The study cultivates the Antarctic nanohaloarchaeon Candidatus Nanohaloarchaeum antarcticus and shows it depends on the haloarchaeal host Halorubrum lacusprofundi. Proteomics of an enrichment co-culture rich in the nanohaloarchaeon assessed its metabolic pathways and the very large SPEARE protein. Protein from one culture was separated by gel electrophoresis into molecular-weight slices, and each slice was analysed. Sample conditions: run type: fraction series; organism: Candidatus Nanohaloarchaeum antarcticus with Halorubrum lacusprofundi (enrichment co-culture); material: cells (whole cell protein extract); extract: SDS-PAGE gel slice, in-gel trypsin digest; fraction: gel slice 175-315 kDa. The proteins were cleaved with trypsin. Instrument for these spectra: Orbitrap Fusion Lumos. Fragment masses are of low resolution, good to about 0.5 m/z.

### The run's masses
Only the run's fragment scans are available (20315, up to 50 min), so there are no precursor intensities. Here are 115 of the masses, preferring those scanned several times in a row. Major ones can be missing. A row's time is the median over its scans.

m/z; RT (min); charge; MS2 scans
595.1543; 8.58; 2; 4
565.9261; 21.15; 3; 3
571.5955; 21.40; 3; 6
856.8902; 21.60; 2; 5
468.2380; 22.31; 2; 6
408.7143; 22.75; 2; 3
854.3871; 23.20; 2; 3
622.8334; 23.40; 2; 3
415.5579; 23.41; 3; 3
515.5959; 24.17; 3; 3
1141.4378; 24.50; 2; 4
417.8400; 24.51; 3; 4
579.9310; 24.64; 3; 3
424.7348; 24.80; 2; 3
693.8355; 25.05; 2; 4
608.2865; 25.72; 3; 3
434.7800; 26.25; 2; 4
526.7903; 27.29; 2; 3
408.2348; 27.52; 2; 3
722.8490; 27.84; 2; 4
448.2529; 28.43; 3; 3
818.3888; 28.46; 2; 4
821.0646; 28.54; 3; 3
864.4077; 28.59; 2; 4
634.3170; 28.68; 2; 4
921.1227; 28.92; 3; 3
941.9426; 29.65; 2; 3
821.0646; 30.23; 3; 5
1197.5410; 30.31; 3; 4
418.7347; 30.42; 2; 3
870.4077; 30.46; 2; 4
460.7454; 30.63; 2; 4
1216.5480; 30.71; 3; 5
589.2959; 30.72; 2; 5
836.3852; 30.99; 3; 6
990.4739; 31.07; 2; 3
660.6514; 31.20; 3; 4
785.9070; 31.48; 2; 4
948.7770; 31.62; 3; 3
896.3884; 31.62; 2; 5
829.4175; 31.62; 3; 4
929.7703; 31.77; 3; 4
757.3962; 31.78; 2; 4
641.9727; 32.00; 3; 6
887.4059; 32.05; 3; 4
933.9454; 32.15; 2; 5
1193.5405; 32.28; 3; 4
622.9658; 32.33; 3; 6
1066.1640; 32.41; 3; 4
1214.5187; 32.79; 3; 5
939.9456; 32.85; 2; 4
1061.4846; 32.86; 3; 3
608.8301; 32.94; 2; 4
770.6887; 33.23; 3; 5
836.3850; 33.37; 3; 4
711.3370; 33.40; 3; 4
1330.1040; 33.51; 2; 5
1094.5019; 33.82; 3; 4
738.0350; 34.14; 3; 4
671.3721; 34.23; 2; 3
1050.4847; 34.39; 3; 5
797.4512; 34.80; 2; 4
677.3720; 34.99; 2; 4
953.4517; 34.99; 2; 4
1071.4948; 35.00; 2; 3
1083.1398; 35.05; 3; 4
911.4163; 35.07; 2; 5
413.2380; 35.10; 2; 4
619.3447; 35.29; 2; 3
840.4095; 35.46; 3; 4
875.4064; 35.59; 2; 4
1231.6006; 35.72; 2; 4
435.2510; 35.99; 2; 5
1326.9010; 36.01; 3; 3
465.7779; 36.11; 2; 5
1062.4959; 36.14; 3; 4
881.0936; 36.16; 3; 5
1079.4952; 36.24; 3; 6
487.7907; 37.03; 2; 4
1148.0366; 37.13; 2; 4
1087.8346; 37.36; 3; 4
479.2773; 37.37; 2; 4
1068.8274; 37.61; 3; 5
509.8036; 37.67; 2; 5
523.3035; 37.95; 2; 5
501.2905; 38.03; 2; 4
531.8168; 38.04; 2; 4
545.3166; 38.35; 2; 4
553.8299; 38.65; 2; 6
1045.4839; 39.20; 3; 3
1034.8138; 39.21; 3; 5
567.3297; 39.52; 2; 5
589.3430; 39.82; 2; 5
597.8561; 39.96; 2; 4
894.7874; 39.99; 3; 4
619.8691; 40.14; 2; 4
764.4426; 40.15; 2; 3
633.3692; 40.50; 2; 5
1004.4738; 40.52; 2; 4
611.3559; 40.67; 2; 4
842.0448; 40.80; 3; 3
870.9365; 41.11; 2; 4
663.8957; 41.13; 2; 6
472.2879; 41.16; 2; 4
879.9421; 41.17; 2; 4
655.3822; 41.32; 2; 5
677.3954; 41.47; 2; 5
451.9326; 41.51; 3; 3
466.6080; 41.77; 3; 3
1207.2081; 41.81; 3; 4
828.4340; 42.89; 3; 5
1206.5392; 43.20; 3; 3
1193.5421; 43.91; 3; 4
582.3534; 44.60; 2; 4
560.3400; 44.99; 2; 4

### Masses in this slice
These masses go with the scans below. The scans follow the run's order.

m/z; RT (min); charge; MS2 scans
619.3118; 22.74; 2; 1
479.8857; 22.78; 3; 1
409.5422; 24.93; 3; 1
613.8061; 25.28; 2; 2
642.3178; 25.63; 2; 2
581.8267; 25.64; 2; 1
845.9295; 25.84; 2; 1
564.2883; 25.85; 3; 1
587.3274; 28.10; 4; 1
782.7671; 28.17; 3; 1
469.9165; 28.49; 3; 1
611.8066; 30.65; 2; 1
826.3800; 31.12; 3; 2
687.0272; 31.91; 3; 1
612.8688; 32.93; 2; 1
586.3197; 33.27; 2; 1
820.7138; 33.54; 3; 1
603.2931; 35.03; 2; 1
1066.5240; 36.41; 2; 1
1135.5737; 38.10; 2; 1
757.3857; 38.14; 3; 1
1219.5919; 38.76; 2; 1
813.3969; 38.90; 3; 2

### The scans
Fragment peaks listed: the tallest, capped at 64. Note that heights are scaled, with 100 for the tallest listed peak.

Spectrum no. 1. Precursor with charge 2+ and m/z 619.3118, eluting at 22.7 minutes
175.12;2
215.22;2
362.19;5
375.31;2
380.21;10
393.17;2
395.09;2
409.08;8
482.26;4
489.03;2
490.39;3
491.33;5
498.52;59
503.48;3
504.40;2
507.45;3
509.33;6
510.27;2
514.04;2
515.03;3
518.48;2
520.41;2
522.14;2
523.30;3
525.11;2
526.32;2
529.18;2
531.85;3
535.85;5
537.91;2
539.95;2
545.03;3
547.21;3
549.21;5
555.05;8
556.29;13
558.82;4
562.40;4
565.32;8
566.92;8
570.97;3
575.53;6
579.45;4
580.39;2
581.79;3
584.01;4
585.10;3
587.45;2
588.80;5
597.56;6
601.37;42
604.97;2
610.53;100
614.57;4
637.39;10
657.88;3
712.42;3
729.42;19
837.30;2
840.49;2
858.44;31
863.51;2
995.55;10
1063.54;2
Best hit: EIHEQPESLR (confidence 99%)
Interpreted peaks: 175.12: y1; 215.22: a2; 362.19: b3-H2O; 375.31: y3; 380.21: b3; 491.33: b4-H2O; 498.52: y8(2+); 509.33: b4; 510.27: b4 M+1; 601.37: y5; 610.53: p-H2O(2+); 637.39: b5; 712.42: y6-NH3; 729.42: y6; 840.49: y7-H2O; 858.44: y7; 863.51: b7; 995.55: y8; 1063.54: b9

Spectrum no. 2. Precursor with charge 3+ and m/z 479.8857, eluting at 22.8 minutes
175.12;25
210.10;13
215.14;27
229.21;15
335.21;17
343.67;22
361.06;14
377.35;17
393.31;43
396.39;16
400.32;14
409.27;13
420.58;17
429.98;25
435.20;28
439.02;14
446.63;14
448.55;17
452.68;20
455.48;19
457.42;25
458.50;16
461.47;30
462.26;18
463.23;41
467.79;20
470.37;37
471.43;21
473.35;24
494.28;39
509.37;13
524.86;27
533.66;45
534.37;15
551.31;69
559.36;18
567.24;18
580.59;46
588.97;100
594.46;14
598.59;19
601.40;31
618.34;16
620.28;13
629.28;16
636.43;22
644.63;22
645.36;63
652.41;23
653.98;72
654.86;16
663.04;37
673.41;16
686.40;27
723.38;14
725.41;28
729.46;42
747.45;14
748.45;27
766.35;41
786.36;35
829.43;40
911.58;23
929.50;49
Best hit: LEEHYNTGTMSR (confidence 99%)
Interpreted peaks: 175.12: y1; 215.14: a2; 393.31: y3; 494.28: y4; 509.37: b4; 533.66: y9(2+); 551.31: y5; 588.97: b10(2+); 598.59: y10(2+); 652.41: y6; 663.04: y11(2+); 766.35: y7; 786.36: b6; 929.50: y8

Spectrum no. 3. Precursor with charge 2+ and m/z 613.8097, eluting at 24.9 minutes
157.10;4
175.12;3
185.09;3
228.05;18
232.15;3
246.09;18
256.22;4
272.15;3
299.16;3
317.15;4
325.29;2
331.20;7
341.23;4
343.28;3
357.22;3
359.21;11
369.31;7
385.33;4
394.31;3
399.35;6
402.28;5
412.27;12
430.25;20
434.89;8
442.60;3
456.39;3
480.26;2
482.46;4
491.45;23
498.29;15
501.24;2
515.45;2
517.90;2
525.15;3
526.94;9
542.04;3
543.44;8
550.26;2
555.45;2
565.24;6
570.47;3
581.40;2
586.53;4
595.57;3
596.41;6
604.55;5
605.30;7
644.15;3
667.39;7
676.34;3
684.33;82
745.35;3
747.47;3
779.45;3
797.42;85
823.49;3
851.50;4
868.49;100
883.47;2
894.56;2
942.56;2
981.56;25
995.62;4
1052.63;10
Best hit: SSALAIADEHGR (confidence 99%)
Interpreted peaks: 228.05: b3-H2O; 232.15: y2; 246.09: b3; 331.20: a4; 341.23: b4-H2O; 359.21: b4; 369.31: y3; 402.28: a5; 412.27: b5-H2O; 430.25: b5; 480.26: y4-H2O; 491.45: y9(2+); 498.29: y4; 526.94: y10(2+) or b11(2+); 543.44: b6; 596.41: b7-H2O; 667.39: y6-NH3; 684.33: y6; 779.45: y7-H2O; 797.42: y7; 851.50: y8-NH3; 868.49: y8; 981.56: y9; 995.62: b10; 1052.63: y10

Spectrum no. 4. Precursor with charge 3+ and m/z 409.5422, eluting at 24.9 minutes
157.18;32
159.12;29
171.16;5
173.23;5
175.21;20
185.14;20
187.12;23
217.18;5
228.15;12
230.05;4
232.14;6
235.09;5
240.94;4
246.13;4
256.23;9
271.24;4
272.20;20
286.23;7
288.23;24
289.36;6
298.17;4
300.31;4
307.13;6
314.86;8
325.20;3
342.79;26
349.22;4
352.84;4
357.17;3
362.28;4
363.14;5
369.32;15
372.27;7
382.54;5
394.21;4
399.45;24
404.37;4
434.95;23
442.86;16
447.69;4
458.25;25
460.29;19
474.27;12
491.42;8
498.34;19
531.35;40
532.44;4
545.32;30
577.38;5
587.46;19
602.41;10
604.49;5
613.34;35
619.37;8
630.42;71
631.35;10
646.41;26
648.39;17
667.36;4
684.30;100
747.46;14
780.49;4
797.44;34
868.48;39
The same neutral mass as scan 3, at another charge and at about the same time. Recurring here: that scan's b3, y2, y3, y4, y6, y7, y8 and y9(2+).
Best hit: SSALAIADEHGR (confidence 99%)
Interpreted peaks: 157.18: y1-H2O; 175.21: y1; 185.14: y3(2+); 228.15: b3-H2O; 232.14: y2; 246.13: b3; 272.20: b6(2+); 342.79: y6(2+); 369.32: y3; 399.45: y7(2+); 434.95: y8(2+); 491.42: y9(2+); 498.34: y4; 613.34: y5; 667.36: y6-NH3; 684.30: y6; 797.44: y7; 868.48: y8

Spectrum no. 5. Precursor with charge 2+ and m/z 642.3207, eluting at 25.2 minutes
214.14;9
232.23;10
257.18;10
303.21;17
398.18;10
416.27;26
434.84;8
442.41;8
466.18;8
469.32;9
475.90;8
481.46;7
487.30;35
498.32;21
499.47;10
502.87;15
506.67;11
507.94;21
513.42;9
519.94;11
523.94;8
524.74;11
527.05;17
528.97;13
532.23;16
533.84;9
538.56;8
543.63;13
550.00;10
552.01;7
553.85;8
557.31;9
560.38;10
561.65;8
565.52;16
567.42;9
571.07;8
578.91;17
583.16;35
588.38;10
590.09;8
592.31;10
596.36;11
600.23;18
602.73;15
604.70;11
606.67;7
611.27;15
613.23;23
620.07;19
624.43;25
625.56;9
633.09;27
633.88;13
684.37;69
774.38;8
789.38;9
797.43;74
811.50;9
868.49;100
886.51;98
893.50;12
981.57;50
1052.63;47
Compared with scan 3, the neutral mass is about 57.02 Da heavier. Recurring here: that scan's y4, y6, y7, y8, y9 and y10. Moved by the same mass: scan 3's b3 to 303.21, b4 to 416.27, b5 to 487.30.
Best hit: [Carbamidomethyl]-SSALAIADEHGR (confidence 55%); something else (confidence 45%)
Interpreted peaks: 214.14: b2-H2O or y2-H2O; 232.23: y2 or b2; 303.21: b3; 398.18: b4-H2O; 416.27: b4; 434.84: y8(2+); 469.32: b5-H2O; 487.30: b5; 498.32: y4; 527.05: y10(2+) or b10(2+); 613.23: y5; 684.37: y6; 797.43: y7; 868.49: y8; 981.57: y9; 1052.63: y10

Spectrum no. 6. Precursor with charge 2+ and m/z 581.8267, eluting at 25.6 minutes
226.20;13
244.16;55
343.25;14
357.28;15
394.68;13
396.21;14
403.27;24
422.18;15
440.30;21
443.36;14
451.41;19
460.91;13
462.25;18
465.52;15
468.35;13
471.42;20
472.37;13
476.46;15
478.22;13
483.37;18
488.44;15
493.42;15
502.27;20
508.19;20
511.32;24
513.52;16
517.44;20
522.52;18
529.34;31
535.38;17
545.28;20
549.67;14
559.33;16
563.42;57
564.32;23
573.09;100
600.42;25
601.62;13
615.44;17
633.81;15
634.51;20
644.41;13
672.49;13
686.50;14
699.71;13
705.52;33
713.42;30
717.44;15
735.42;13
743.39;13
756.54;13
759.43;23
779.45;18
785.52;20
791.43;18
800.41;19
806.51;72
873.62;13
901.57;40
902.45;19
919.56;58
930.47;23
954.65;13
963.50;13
Best hit: ENLTAYKVPK (confidence 99%)
Interpreted peaks: 226.20: y2-H2O or b2-H2O; 244.16: b2 or y2; 343.25: y3; 357.28: b3; 440.30: b4-H2O; 471.42: y4; 511.32: b5-H2O; 517.44: y9(2+); 529.34: b5; 573.09: p-H2O(2+); 634.51: y5; 705.52: y6; 806.51: y7; 901.57: b8-H2O; 902.45: b8-H2O M+1; 919.56: y8 or b8

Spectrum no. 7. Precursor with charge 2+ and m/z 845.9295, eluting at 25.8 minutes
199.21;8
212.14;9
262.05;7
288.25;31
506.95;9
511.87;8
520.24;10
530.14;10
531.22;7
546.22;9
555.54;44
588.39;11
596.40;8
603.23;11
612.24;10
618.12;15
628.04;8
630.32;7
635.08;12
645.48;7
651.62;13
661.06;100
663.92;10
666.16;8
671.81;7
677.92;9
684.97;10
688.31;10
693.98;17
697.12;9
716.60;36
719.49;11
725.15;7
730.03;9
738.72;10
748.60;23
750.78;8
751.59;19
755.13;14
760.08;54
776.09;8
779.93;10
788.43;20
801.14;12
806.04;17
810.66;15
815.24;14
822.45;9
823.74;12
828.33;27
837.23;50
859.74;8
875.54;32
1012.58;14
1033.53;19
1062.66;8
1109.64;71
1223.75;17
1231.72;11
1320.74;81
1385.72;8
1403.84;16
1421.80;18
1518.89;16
Best hit: ATPTPNPHSSLGAGDLR (confidence 99%)
Interpreted peaks: 288.25: y2; 506.95: y10(2+); 555.54: y11(2+); 588.39: y6; 661.06: y13(2+); 760.08: y15(2+); 788.43: y8; 810.66: y16(2+); 837.23: p-H2O(2+); 875.54: y9; 1012.58: y10; 1109.64: y11; 1223.75: y12; 1231.72: b13; 1320.74: y13; 1385.72: b15-H2O; 1403.84: b15 or y14-H2O; 1421.80: y14; 1518.89: y15

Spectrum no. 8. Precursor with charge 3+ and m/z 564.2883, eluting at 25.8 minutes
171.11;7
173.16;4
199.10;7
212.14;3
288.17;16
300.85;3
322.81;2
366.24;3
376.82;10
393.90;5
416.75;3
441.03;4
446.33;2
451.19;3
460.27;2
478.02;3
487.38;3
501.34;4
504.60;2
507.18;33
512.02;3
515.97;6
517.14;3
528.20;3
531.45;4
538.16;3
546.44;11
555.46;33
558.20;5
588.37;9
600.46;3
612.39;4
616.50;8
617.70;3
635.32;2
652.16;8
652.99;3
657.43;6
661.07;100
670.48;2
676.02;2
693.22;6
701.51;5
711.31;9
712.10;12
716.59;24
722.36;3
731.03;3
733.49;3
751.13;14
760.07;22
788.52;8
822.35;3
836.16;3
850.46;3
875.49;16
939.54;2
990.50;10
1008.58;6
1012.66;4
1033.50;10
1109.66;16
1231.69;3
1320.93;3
Same neutral mass as scan 7, in a different charge state and at about the same time. The peaks in common include scan 7's y6, y8, y9, y10, y11, y11(2+), y13(2+) and y15(2+).
Best hit: ATPTPNPHSSLGAGDLR (confidence 99%)
Interpreted peaks: 173.16: b2; 288.17: y2; 460.27: y4; 507.18: y10(2+) or y15(3+); 531.45: y5; 546.44: y11-H2O(2+); 555.46: y11(2+); 588.37: y6; 612.39: y12(2+); 616.50: b13(2+); 661.07: y13(2+); 701.51: y7; 711.31: y14(2+); 751.13: y15-H2O(2+); 760.07: y15(2+); 788.52: y8; 875.49: y9; 990.50: b10; 1012.66: y10; 1109.66: y11; 1231.69: b13

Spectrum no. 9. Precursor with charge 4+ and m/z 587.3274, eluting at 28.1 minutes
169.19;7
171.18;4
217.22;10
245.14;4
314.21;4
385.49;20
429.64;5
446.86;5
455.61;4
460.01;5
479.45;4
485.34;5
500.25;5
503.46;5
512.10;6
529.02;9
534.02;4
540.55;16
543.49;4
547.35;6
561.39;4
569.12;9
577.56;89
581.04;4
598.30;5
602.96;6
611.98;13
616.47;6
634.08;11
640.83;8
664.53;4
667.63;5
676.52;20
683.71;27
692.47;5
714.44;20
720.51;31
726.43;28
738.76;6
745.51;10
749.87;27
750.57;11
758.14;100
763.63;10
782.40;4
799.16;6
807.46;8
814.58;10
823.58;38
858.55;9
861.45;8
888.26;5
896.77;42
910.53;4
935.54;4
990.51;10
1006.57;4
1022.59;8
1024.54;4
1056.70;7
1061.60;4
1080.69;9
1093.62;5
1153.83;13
Best hit: VAQGAKPGEGGQLPGGKVNELIAR (confidence 99%)
Interpreted peaks: 171.18: b2; 529.02: y10(2+); 577.56: y11(2+); 634.08: y12(2+); 683.71: y21(3+); 692.47: b8-NH3; 726.43: y14(2+) or y22(3+); 749.87: y23(3+); 758.14: b17-H2O(2+); 814.58: y7; 896.77: y18(2+); 935.54: b11-NH3; 1056.70: y10; 1080.69: b12; 1153.83: y11

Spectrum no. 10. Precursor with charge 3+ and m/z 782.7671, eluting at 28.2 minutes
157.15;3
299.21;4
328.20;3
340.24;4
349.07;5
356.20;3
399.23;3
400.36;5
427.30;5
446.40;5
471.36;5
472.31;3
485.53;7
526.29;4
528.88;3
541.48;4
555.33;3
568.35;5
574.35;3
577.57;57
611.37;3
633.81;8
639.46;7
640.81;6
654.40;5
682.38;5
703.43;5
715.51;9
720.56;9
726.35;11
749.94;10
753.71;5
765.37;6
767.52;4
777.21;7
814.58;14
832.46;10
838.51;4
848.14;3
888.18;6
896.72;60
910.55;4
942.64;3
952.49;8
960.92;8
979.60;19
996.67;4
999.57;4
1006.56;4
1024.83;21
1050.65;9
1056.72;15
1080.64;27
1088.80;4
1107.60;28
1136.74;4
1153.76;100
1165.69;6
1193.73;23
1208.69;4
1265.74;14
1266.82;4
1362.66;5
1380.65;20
The same neutral mass as scan 9, at another charge and at about the same time. The peaks in common include scan 9's b12, y7, y10, y10(2+), y11, y11(2+), y18(2+) and y23(3+).
Best hit: VAQGAKPGEGGQLPGGKVNELIAR (confidence 99%)
Interpreted peaks: 299.21: b3; 356.20: b4; 427.30: b5; 528.88: y10(2+); 555.33: b6; 577.57: y11(2+); 715.51: y6; 726.35: y22(3+) or y14(2+); 749.94: y23(3+); 814.58: y7; 838.51: b9; 848.14: y17(2+); 896.72: y18(2+); 942.64: y8; 952.49: b11; 960.92: y19(2+); 999.57: y9; 1024.83: y21(2+); 1056.72: y10; 1080.64: b12; 1088.80: y22(2+); 1136.74: y11-NH3; 1153.76: y11; 1193.73: b13

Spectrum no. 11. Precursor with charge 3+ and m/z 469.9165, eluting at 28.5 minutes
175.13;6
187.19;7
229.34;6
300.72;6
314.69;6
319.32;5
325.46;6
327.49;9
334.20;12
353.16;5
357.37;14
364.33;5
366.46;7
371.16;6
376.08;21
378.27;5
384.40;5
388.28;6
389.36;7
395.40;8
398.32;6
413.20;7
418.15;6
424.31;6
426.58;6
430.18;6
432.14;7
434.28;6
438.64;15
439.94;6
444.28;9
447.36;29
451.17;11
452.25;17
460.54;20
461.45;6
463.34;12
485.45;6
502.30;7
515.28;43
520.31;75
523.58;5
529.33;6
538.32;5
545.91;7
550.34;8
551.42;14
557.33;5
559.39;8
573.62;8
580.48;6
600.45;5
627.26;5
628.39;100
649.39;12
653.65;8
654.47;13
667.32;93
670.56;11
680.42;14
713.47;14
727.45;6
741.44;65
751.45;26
Best hit: GSRVDLIFGSNSR (confidence 99%)
Interpreted peaks: 175.13: y1; 314.69: b6(2+); 334.20: y6(2+); 376.08: y3; 447.36: y8(2+); 451.17: y12(3+); 463.34: y4; 502.30: y5-H2O; 515.28: b5; 520.31: y5; 628.39: b6; 667.32: y6; 741.44: b7

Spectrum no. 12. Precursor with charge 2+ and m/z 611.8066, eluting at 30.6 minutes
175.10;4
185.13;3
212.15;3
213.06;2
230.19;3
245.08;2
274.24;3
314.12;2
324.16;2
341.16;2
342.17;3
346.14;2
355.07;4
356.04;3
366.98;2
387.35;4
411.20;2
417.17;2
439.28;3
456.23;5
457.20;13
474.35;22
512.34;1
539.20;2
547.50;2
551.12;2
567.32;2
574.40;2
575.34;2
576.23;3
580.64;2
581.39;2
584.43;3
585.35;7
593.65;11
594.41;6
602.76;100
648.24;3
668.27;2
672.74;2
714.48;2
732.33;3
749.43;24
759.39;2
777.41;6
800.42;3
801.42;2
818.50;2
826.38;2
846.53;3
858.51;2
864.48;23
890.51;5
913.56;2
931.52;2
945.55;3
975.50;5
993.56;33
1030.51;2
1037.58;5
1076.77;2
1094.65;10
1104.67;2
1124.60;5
Best hit: QTEDFQSLVR (confidence 99%)
Interpreted peaks: 175.10: y1; 212.15: b2-H2O; 230.19: b2; 274.24: y2; 342.17: b3-NH3; 387.35: y3; 456.23: b4-H2O; 457.20: b4-NH3; 474.35: y4; 584.43: y5-H2O; 585.35: y5-NH3; 602.76: p-H2O(2+); 732.33: b6-NH3; 749.43: y6 or b6; 818.50: b7-H2O; 846.53: y7-H2O; 864.48: y7; 975.50: y8-H2O; 993.56: y8; 1094.65: y9

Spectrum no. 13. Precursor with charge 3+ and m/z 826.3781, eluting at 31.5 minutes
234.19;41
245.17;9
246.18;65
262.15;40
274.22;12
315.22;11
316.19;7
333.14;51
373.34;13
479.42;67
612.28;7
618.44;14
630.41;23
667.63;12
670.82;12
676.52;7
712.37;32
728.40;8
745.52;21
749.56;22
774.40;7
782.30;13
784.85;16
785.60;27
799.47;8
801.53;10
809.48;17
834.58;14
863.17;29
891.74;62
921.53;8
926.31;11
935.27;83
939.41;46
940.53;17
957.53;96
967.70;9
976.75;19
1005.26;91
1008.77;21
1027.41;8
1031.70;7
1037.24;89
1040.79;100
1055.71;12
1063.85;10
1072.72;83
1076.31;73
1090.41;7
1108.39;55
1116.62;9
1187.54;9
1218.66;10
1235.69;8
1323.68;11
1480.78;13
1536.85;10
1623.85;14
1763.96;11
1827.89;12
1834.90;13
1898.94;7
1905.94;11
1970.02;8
Best hit: NFAAGM[Oxidation]SGGVAYVYDPDDRLDAR selected as M+1 (confidence 99%)
Interpreted peaks: 234.19: a2; 245.17: b2-NH3; 246.18: y2; 262.15: b2; 315.22: b3-H2O; 333.14: b3; 373.34: y6(2+); 479.42: y8(2+); 618.44: y10(2+); 630.41: y5; 728.40: y6-NH3; 745.52: y6; 749.56: y12(2+); 784.85: y13(2+); 834.58: y14(2+); 863.17: y15(2+); 891.74: y16(2+); 935.27: y17(2+); 957.53: y8; 1008.77: y18(2+); 1037.24: y19(2+); 1072.72: y20(2+); 1108.39: y21(2+); 1218.66: y10-NH3; 1235.69: y10

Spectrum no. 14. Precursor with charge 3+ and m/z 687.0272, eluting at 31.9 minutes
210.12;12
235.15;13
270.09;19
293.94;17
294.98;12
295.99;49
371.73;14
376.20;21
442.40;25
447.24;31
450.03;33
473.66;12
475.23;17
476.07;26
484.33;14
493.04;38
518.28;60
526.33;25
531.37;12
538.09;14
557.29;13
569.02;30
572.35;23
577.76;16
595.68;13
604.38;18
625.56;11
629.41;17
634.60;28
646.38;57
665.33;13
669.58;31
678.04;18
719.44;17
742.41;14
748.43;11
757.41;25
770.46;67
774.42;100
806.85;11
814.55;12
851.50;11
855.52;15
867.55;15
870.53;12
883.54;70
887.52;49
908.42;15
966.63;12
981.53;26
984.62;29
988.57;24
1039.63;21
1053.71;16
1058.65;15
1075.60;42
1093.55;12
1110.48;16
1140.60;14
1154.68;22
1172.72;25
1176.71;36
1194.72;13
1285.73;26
Best hit: SRPNAPFITSTLQQAASNR (confidence 99%)
Interpreted peaks: 376.20: y3; 442.40: b8(2+); 447.24: y4; 493.04: b9(2+); 518.28: y5; 526.33: b5; 634.60: b12-H2O(2+); 646.38: y6; 742.41: a7; 757.41: y7-NH3; 770.46: b7; 774.42: y7; 806.85: b15(2+); 855.52: a8; 870.53: y8-NH3; 883.54: b8; 887.52: y8; 908.42: y17(2+); 984.62: b9; 988.57: y9; 1075.60: y10; 1154.68: b11-H2O; 1172.72: b11; 1176.71: y11; 1285.73: b12

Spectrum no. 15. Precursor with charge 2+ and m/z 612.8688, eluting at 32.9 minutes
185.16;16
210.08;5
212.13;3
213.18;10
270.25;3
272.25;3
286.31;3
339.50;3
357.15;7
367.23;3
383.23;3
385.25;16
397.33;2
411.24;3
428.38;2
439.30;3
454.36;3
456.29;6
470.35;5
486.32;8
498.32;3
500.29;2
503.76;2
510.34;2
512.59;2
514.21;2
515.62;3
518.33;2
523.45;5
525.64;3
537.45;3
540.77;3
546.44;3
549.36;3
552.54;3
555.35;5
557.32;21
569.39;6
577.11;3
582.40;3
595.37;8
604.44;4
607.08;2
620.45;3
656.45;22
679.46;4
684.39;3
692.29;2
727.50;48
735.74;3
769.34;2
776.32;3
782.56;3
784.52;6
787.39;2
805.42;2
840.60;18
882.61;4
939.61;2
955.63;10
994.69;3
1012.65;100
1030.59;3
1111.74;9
Best hit: IVGDIAVATPLR (confidence 99%)
Interpreted peaks: 185.16: a2; 213.18: b2; 385.25: b4 or y3; 470.35: a5; 486.32: y4; 498.32: b5; 557.32: y5; 569.39: b6; 656.45: y6; 727.50: y7; 840.60: y8; 955.63: y9; 994.69: y10-H2O; 1012.65: y10; 1111.74: y11

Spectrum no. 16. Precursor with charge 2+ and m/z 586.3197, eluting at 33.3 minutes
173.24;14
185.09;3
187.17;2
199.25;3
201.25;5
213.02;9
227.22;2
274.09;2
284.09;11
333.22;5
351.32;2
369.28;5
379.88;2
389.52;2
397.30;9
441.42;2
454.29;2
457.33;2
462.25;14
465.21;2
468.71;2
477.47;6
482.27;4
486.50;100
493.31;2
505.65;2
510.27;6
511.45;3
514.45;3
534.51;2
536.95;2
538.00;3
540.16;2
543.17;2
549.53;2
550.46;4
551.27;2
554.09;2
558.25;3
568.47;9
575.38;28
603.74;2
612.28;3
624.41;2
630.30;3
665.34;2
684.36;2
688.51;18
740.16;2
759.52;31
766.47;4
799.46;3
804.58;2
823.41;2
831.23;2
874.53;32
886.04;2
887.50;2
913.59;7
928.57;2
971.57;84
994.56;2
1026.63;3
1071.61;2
Best hit: SIPDALLESAR (confidence 99%)
Interpreted peaks: 173.24: a2; 201.25: b2; 333.22: y3; 462.25: y4; 486.50: y9(2+); 558.25: y5-NH3; 575.38: y5; 688.51: y6; 759.52: y7; 874.53: y8; 971.57: y9

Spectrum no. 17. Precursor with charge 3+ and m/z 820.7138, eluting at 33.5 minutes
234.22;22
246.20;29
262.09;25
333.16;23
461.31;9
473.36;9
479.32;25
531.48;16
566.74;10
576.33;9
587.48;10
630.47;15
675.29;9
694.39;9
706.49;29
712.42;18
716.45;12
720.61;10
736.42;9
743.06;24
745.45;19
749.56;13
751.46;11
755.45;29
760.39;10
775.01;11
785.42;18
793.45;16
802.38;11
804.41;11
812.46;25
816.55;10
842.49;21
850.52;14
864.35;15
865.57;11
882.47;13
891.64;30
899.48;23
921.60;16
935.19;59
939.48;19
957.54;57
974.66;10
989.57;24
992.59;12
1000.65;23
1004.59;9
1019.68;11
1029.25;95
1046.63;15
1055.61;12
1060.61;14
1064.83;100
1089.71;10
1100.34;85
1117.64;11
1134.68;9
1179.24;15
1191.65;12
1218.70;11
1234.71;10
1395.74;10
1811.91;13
Best hit: NFAAGMSGGVAYVYDPDDRLDAR (confidence 99%)
Interpreted peaks: 234.22: a2; 246.20: y2; 262.09: b2; 333.16: b3; 461.31: b5; 473.36: b11-H2O(2+); 479.32: y8(2+); 630.47: y5; 736.42: b8; 745.45: y6; 749.56: y12(2+); 793.45: b9; 842.49: y7-H2O; 882.47: y16-H2O(2+); 891.64: y16(2+); 935.19: y17(2+); 939.48: y8-H2O; 957.54: y8; 1000.65: y18(2+); 1029.25: y19(2+); 1055.61: y20-H2O(2+) or y9-NH3; 1064.83: y20(2+); 1100.34: y21(2+); 1134.68: b22-H2O(2+)

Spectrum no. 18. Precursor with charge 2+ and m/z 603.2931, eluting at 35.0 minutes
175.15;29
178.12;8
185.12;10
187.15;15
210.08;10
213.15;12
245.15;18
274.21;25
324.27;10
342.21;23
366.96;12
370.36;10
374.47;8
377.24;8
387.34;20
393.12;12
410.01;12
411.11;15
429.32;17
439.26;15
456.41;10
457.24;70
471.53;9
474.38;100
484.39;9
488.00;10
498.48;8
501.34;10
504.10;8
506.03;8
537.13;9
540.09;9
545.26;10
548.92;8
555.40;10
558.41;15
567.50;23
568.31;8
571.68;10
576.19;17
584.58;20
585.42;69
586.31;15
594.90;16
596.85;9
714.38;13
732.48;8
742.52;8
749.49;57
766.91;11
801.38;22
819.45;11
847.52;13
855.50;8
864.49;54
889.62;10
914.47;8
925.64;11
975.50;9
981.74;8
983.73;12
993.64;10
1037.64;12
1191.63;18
Compared with scan 12, this peptide measures about 17.03 Da lighter. Recurring here: that scan's y1, y2, y3, y4, y7 and y8. Moved by the same mass: scan 12's b2 to 213.15.
Best hit: [Gln->pyro-Glu]-QTEDFQSLVR (confidence 99%)
Interpreted peaks: 175.15: y1; 185.12: a2; 213.15: b2; 274.21: y2; 324.27: b3-H2O; 342.21: b3; 387.34: y3; 429.32: a4; 439.26: b4-H2O; 457.24: b4; 474.38: y4; 585.42: y5-NH3; 714.38: b6-H2O; 732.48: y6-NH3 or b6; 749.49: y6; 801.38: b7-H2O; 819.45: b7; 847.52: y7-NH3; 864.49: y7; 914.47: b8-H2O; 975.50: y8-H2O; 993.64: y8

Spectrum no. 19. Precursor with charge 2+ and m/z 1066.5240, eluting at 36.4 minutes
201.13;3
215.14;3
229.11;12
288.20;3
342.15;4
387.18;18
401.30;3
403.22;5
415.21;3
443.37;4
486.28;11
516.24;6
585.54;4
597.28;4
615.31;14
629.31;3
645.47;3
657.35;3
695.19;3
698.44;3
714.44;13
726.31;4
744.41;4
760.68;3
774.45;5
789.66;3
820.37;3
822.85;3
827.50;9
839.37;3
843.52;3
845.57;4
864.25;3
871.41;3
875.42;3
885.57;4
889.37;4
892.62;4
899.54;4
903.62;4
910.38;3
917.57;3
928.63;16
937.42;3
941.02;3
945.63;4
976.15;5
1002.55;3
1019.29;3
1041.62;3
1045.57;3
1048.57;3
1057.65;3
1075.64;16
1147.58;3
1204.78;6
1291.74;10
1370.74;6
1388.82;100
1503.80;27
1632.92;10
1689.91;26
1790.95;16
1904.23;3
Best hit: VEITGEDPSEFTLVEVPDR (confidence 99%)
Interpreted peaks: 201.13: a2; 229.11: b2; 342.15: b3; 387.18: y3; 415.21: a4; 443.37: b4; 486.28: y4; 597.28: y5-H2O; 615.31: y5; 629.31: b6; 695.19: y12(2+); 714.44: y6; 726.31: b7-H2O; 744.41: b7; 827.50: y7; 845.57: y15(2+); 928.63: y8 or b9; 1075.64: y9; 1291.74: y11; 1370.74: y12-H2O; 1388.82: y12; 1503.80: y13; 1632.92: y14; 1689.91: y15; 1790.95: y16

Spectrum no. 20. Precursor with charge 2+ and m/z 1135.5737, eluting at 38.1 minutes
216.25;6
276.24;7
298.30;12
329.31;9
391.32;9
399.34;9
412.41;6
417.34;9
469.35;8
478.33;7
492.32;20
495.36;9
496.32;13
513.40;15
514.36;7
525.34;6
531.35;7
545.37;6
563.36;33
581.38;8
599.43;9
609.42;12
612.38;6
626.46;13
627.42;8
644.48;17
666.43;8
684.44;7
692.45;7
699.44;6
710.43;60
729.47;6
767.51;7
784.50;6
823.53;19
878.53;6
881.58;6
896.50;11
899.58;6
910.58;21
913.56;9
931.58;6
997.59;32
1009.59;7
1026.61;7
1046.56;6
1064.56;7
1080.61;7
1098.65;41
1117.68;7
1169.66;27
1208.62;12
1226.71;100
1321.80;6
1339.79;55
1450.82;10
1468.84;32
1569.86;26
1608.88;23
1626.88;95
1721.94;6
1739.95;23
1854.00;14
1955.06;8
Best hit: TTITNLGTELGATSSIFATDEK (confidence 99%)
Interpreted peaks: 276.24: y2; 298.30: b3-H2O; 391.32: y3; 399.34: b4-H2O; 417.34: b4; 492.32: y4; 513.40: b5-H2O; 531.35: b5; 545.37: y5-H2O; 563.36: y5; 626.46: b6-H2O; 644.48: b6; 684.44: b7-NH3; 692.45: y6-H2O; 710.43: y6; 784.50: b8-H2O; 823.53: y7; 910.58: y8; 913.56: b9-H2O; 931.58: b9; 997.59: y9; 1026.61: b10-H2O; 1080.61: y10-H2O; 1098.65: y10; 1169.66: y11; 1208.62: y12-H2O; 1226.71: y12; 1321.80: y13-H2O; 1339.79: y13; 1450.82: y14-H2O; 1468.84: y14; 1569.86: y15; 1608.88: y16-H2O; 1626.88: y16; 1721.94: y17-H2O; 1739.95: y17; 1854.00: y18; 1955.06: y19

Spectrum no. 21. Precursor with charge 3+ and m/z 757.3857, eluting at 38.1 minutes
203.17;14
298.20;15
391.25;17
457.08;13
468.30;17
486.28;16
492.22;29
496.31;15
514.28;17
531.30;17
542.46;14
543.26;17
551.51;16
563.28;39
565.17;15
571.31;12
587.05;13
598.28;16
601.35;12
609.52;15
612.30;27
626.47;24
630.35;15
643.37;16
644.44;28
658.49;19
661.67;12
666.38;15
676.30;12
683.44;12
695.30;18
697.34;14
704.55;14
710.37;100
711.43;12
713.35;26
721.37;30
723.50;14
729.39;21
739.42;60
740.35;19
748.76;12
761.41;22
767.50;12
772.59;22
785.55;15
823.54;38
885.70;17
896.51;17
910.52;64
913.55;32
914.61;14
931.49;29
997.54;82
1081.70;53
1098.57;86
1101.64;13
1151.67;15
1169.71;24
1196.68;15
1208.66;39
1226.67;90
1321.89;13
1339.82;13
The same neutral mass as scan 20, at another charge and at about the same time. Shared peaks include that scan's y6, y7, y8, y9, y10, y11, y12 and y13.
Best hit: TTITNLGTELGATSSIFATDEK (confidence 99%)
Interpreted peaks: 203.17: b2; 298.20: b3-H2O; 391.25: y3; 492.22: y4; 514.28: b5-NH3; 531.30: b5; 542.46: b11-H2O(2+); 551.51: b11(2+); 563.28: y5; 587.05: b12(2+); 626.47: b6-H2O; 644.44: b6; 683.44: b7-H2O; 710.37: y6; 711.43: y6 M+1; 785.55: y15(2+) or b8-NH3; 823.54: y7; 910.52: y8; 913.55: b9-H2O; 914.61: b9-H2O M+1; 931.49: b9; 997.54: y9; 1098.57: y10; 1101.64: b11; 1169.71: y11; 1226.67: y12; 1339.82: y13

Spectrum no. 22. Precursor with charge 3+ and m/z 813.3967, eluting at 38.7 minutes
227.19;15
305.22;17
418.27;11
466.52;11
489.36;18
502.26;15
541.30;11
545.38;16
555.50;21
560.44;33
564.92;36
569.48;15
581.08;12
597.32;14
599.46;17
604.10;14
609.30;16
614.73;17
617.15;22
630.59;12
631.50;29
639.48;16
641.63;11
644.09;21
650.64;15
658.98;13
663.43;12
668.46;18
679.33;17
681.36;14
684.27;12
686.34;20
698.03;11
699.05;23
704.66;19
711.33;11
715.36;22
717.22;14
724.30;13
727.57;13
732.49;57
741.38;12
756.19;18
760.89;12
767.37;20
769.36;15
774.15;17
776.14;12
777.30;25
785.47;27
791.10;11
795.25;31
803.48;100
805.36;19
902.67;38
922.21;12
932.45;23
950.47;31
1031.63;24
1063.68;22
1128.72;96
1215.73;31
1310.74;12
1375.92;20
Best hit: SGIEDDSVFLC[Carbamidomethyl]SPEVATAAAITGK (confidence 99%)
Interpreted peaks: 305.22: y3; 418.27: y4; 489.36: y5; 502.26: b5; 560.44: y6; 564.92: y12(2+); 631.50: y7; 686.34: b7-H2O; 704.66: b13(2+); 732.49: y8; 785.47: b8-H2O or y9-H2O; 803.48: b8 or y9; 902.67: y10; 932.45: b9-H2O; 950.47: b9; 1031.63: y11; 1063.68: b10; 1128.72: y12; 1215.73: y13; 1310.74: b12; 1375.92: y14

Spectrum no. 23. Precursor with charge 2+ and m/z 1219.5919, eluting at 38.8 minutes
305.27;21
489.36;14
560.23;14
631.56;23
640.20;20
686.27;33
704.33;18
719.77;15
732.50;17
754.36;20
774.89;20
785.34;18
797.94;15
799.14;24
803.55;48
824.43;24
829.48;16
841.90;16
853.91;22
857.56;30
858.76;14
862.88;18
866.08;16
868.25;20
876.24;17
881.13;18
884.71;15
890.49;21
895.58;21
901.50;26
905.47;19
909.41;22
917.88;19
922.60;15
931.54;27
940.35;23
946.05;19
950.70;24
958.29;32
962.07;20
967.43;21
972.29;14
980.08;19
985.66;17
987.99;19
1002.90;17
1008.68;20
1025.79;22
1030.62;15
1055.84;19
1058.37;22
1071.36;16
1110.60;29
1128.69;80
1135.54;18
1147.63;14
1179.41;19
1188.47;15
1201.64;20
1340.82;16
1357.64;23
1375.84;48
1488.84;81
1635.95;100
The same neutral mass as scan 22, in a different charge state and at about the same time. Shared peaks include scan 22's y3, y5, y7, y8, y12 and y14.
Best hit: SGIEDDSVFLC[Carbamidomethyl]SPEVATAAAITGK (confidence 99%)
Interpreted peaks: 305.27: y3; 489.36: y5; 631.56: y7; 686.27: b7-H2O; 704.33: b7; 732.50: y8; 803.55: y9; 868.25: y17(2+); 884.71: y10-H2O; 922.60: a9; 1128.69: y12; 1147.63: y22(2+); 1375.84: y14; 1488.84: y15; 1635.95: y16

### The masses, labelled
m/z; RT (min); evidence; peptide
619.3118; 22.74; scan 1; EIHEQPESLR
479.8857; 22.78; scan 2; LEEHYNTGTMSR
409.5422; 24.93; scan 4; SSALAIADEHGR
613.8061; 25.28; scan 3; SSALAIADEHGR
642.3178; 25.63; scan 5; [Carbamidomethyl]-SSALAIADEHGR (uncertain)
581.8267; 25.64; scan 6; ENLTAYKVPK
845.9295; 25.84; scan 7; ATPTPNPHSSLGAGDLR
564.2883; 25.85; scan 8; ATPTPNPHSSLGAGDLR
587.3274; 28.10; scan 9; VAQGAKPGEGGQLPGGKVNELIAR
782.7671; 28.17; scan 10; VAQGAKPGEGGQLPGGKVNELIAR
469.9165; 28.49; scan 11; GSRVDLIFGSNSR
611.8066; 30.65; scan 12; QTEDFQSLVR
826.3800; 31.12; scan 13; NFAAGM[Oxidation]SGGVAYVYDPDDRLDAR selected as M+1
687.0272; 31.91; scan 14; SRPNAPFITSTLQQAASNR
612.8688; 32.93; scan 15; IVGDIAVATPLR
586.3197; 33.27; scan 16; SIPDALLESAR
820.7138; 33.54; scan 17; NFAAGMSGGVAYVYDPDDRLDAR
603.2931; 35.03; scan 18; [Gln->pyro-Glu]-QTEDFQSLVR
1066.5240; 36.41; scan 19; VEITGEDPSEFTLVEVPDR
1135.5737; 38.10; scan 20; TTITNLGTELGATSSIFATDEK
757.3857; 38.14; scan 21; TTITNLGTELGATSSIFATDEK
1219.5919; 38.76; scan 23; SGIEDDSVFLC[Carbamidomethyl]SPEVATAAAITGK
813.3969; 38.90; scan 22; SGIEDDSVFLC[Carbamidomethyl]SPEVATAAAITGK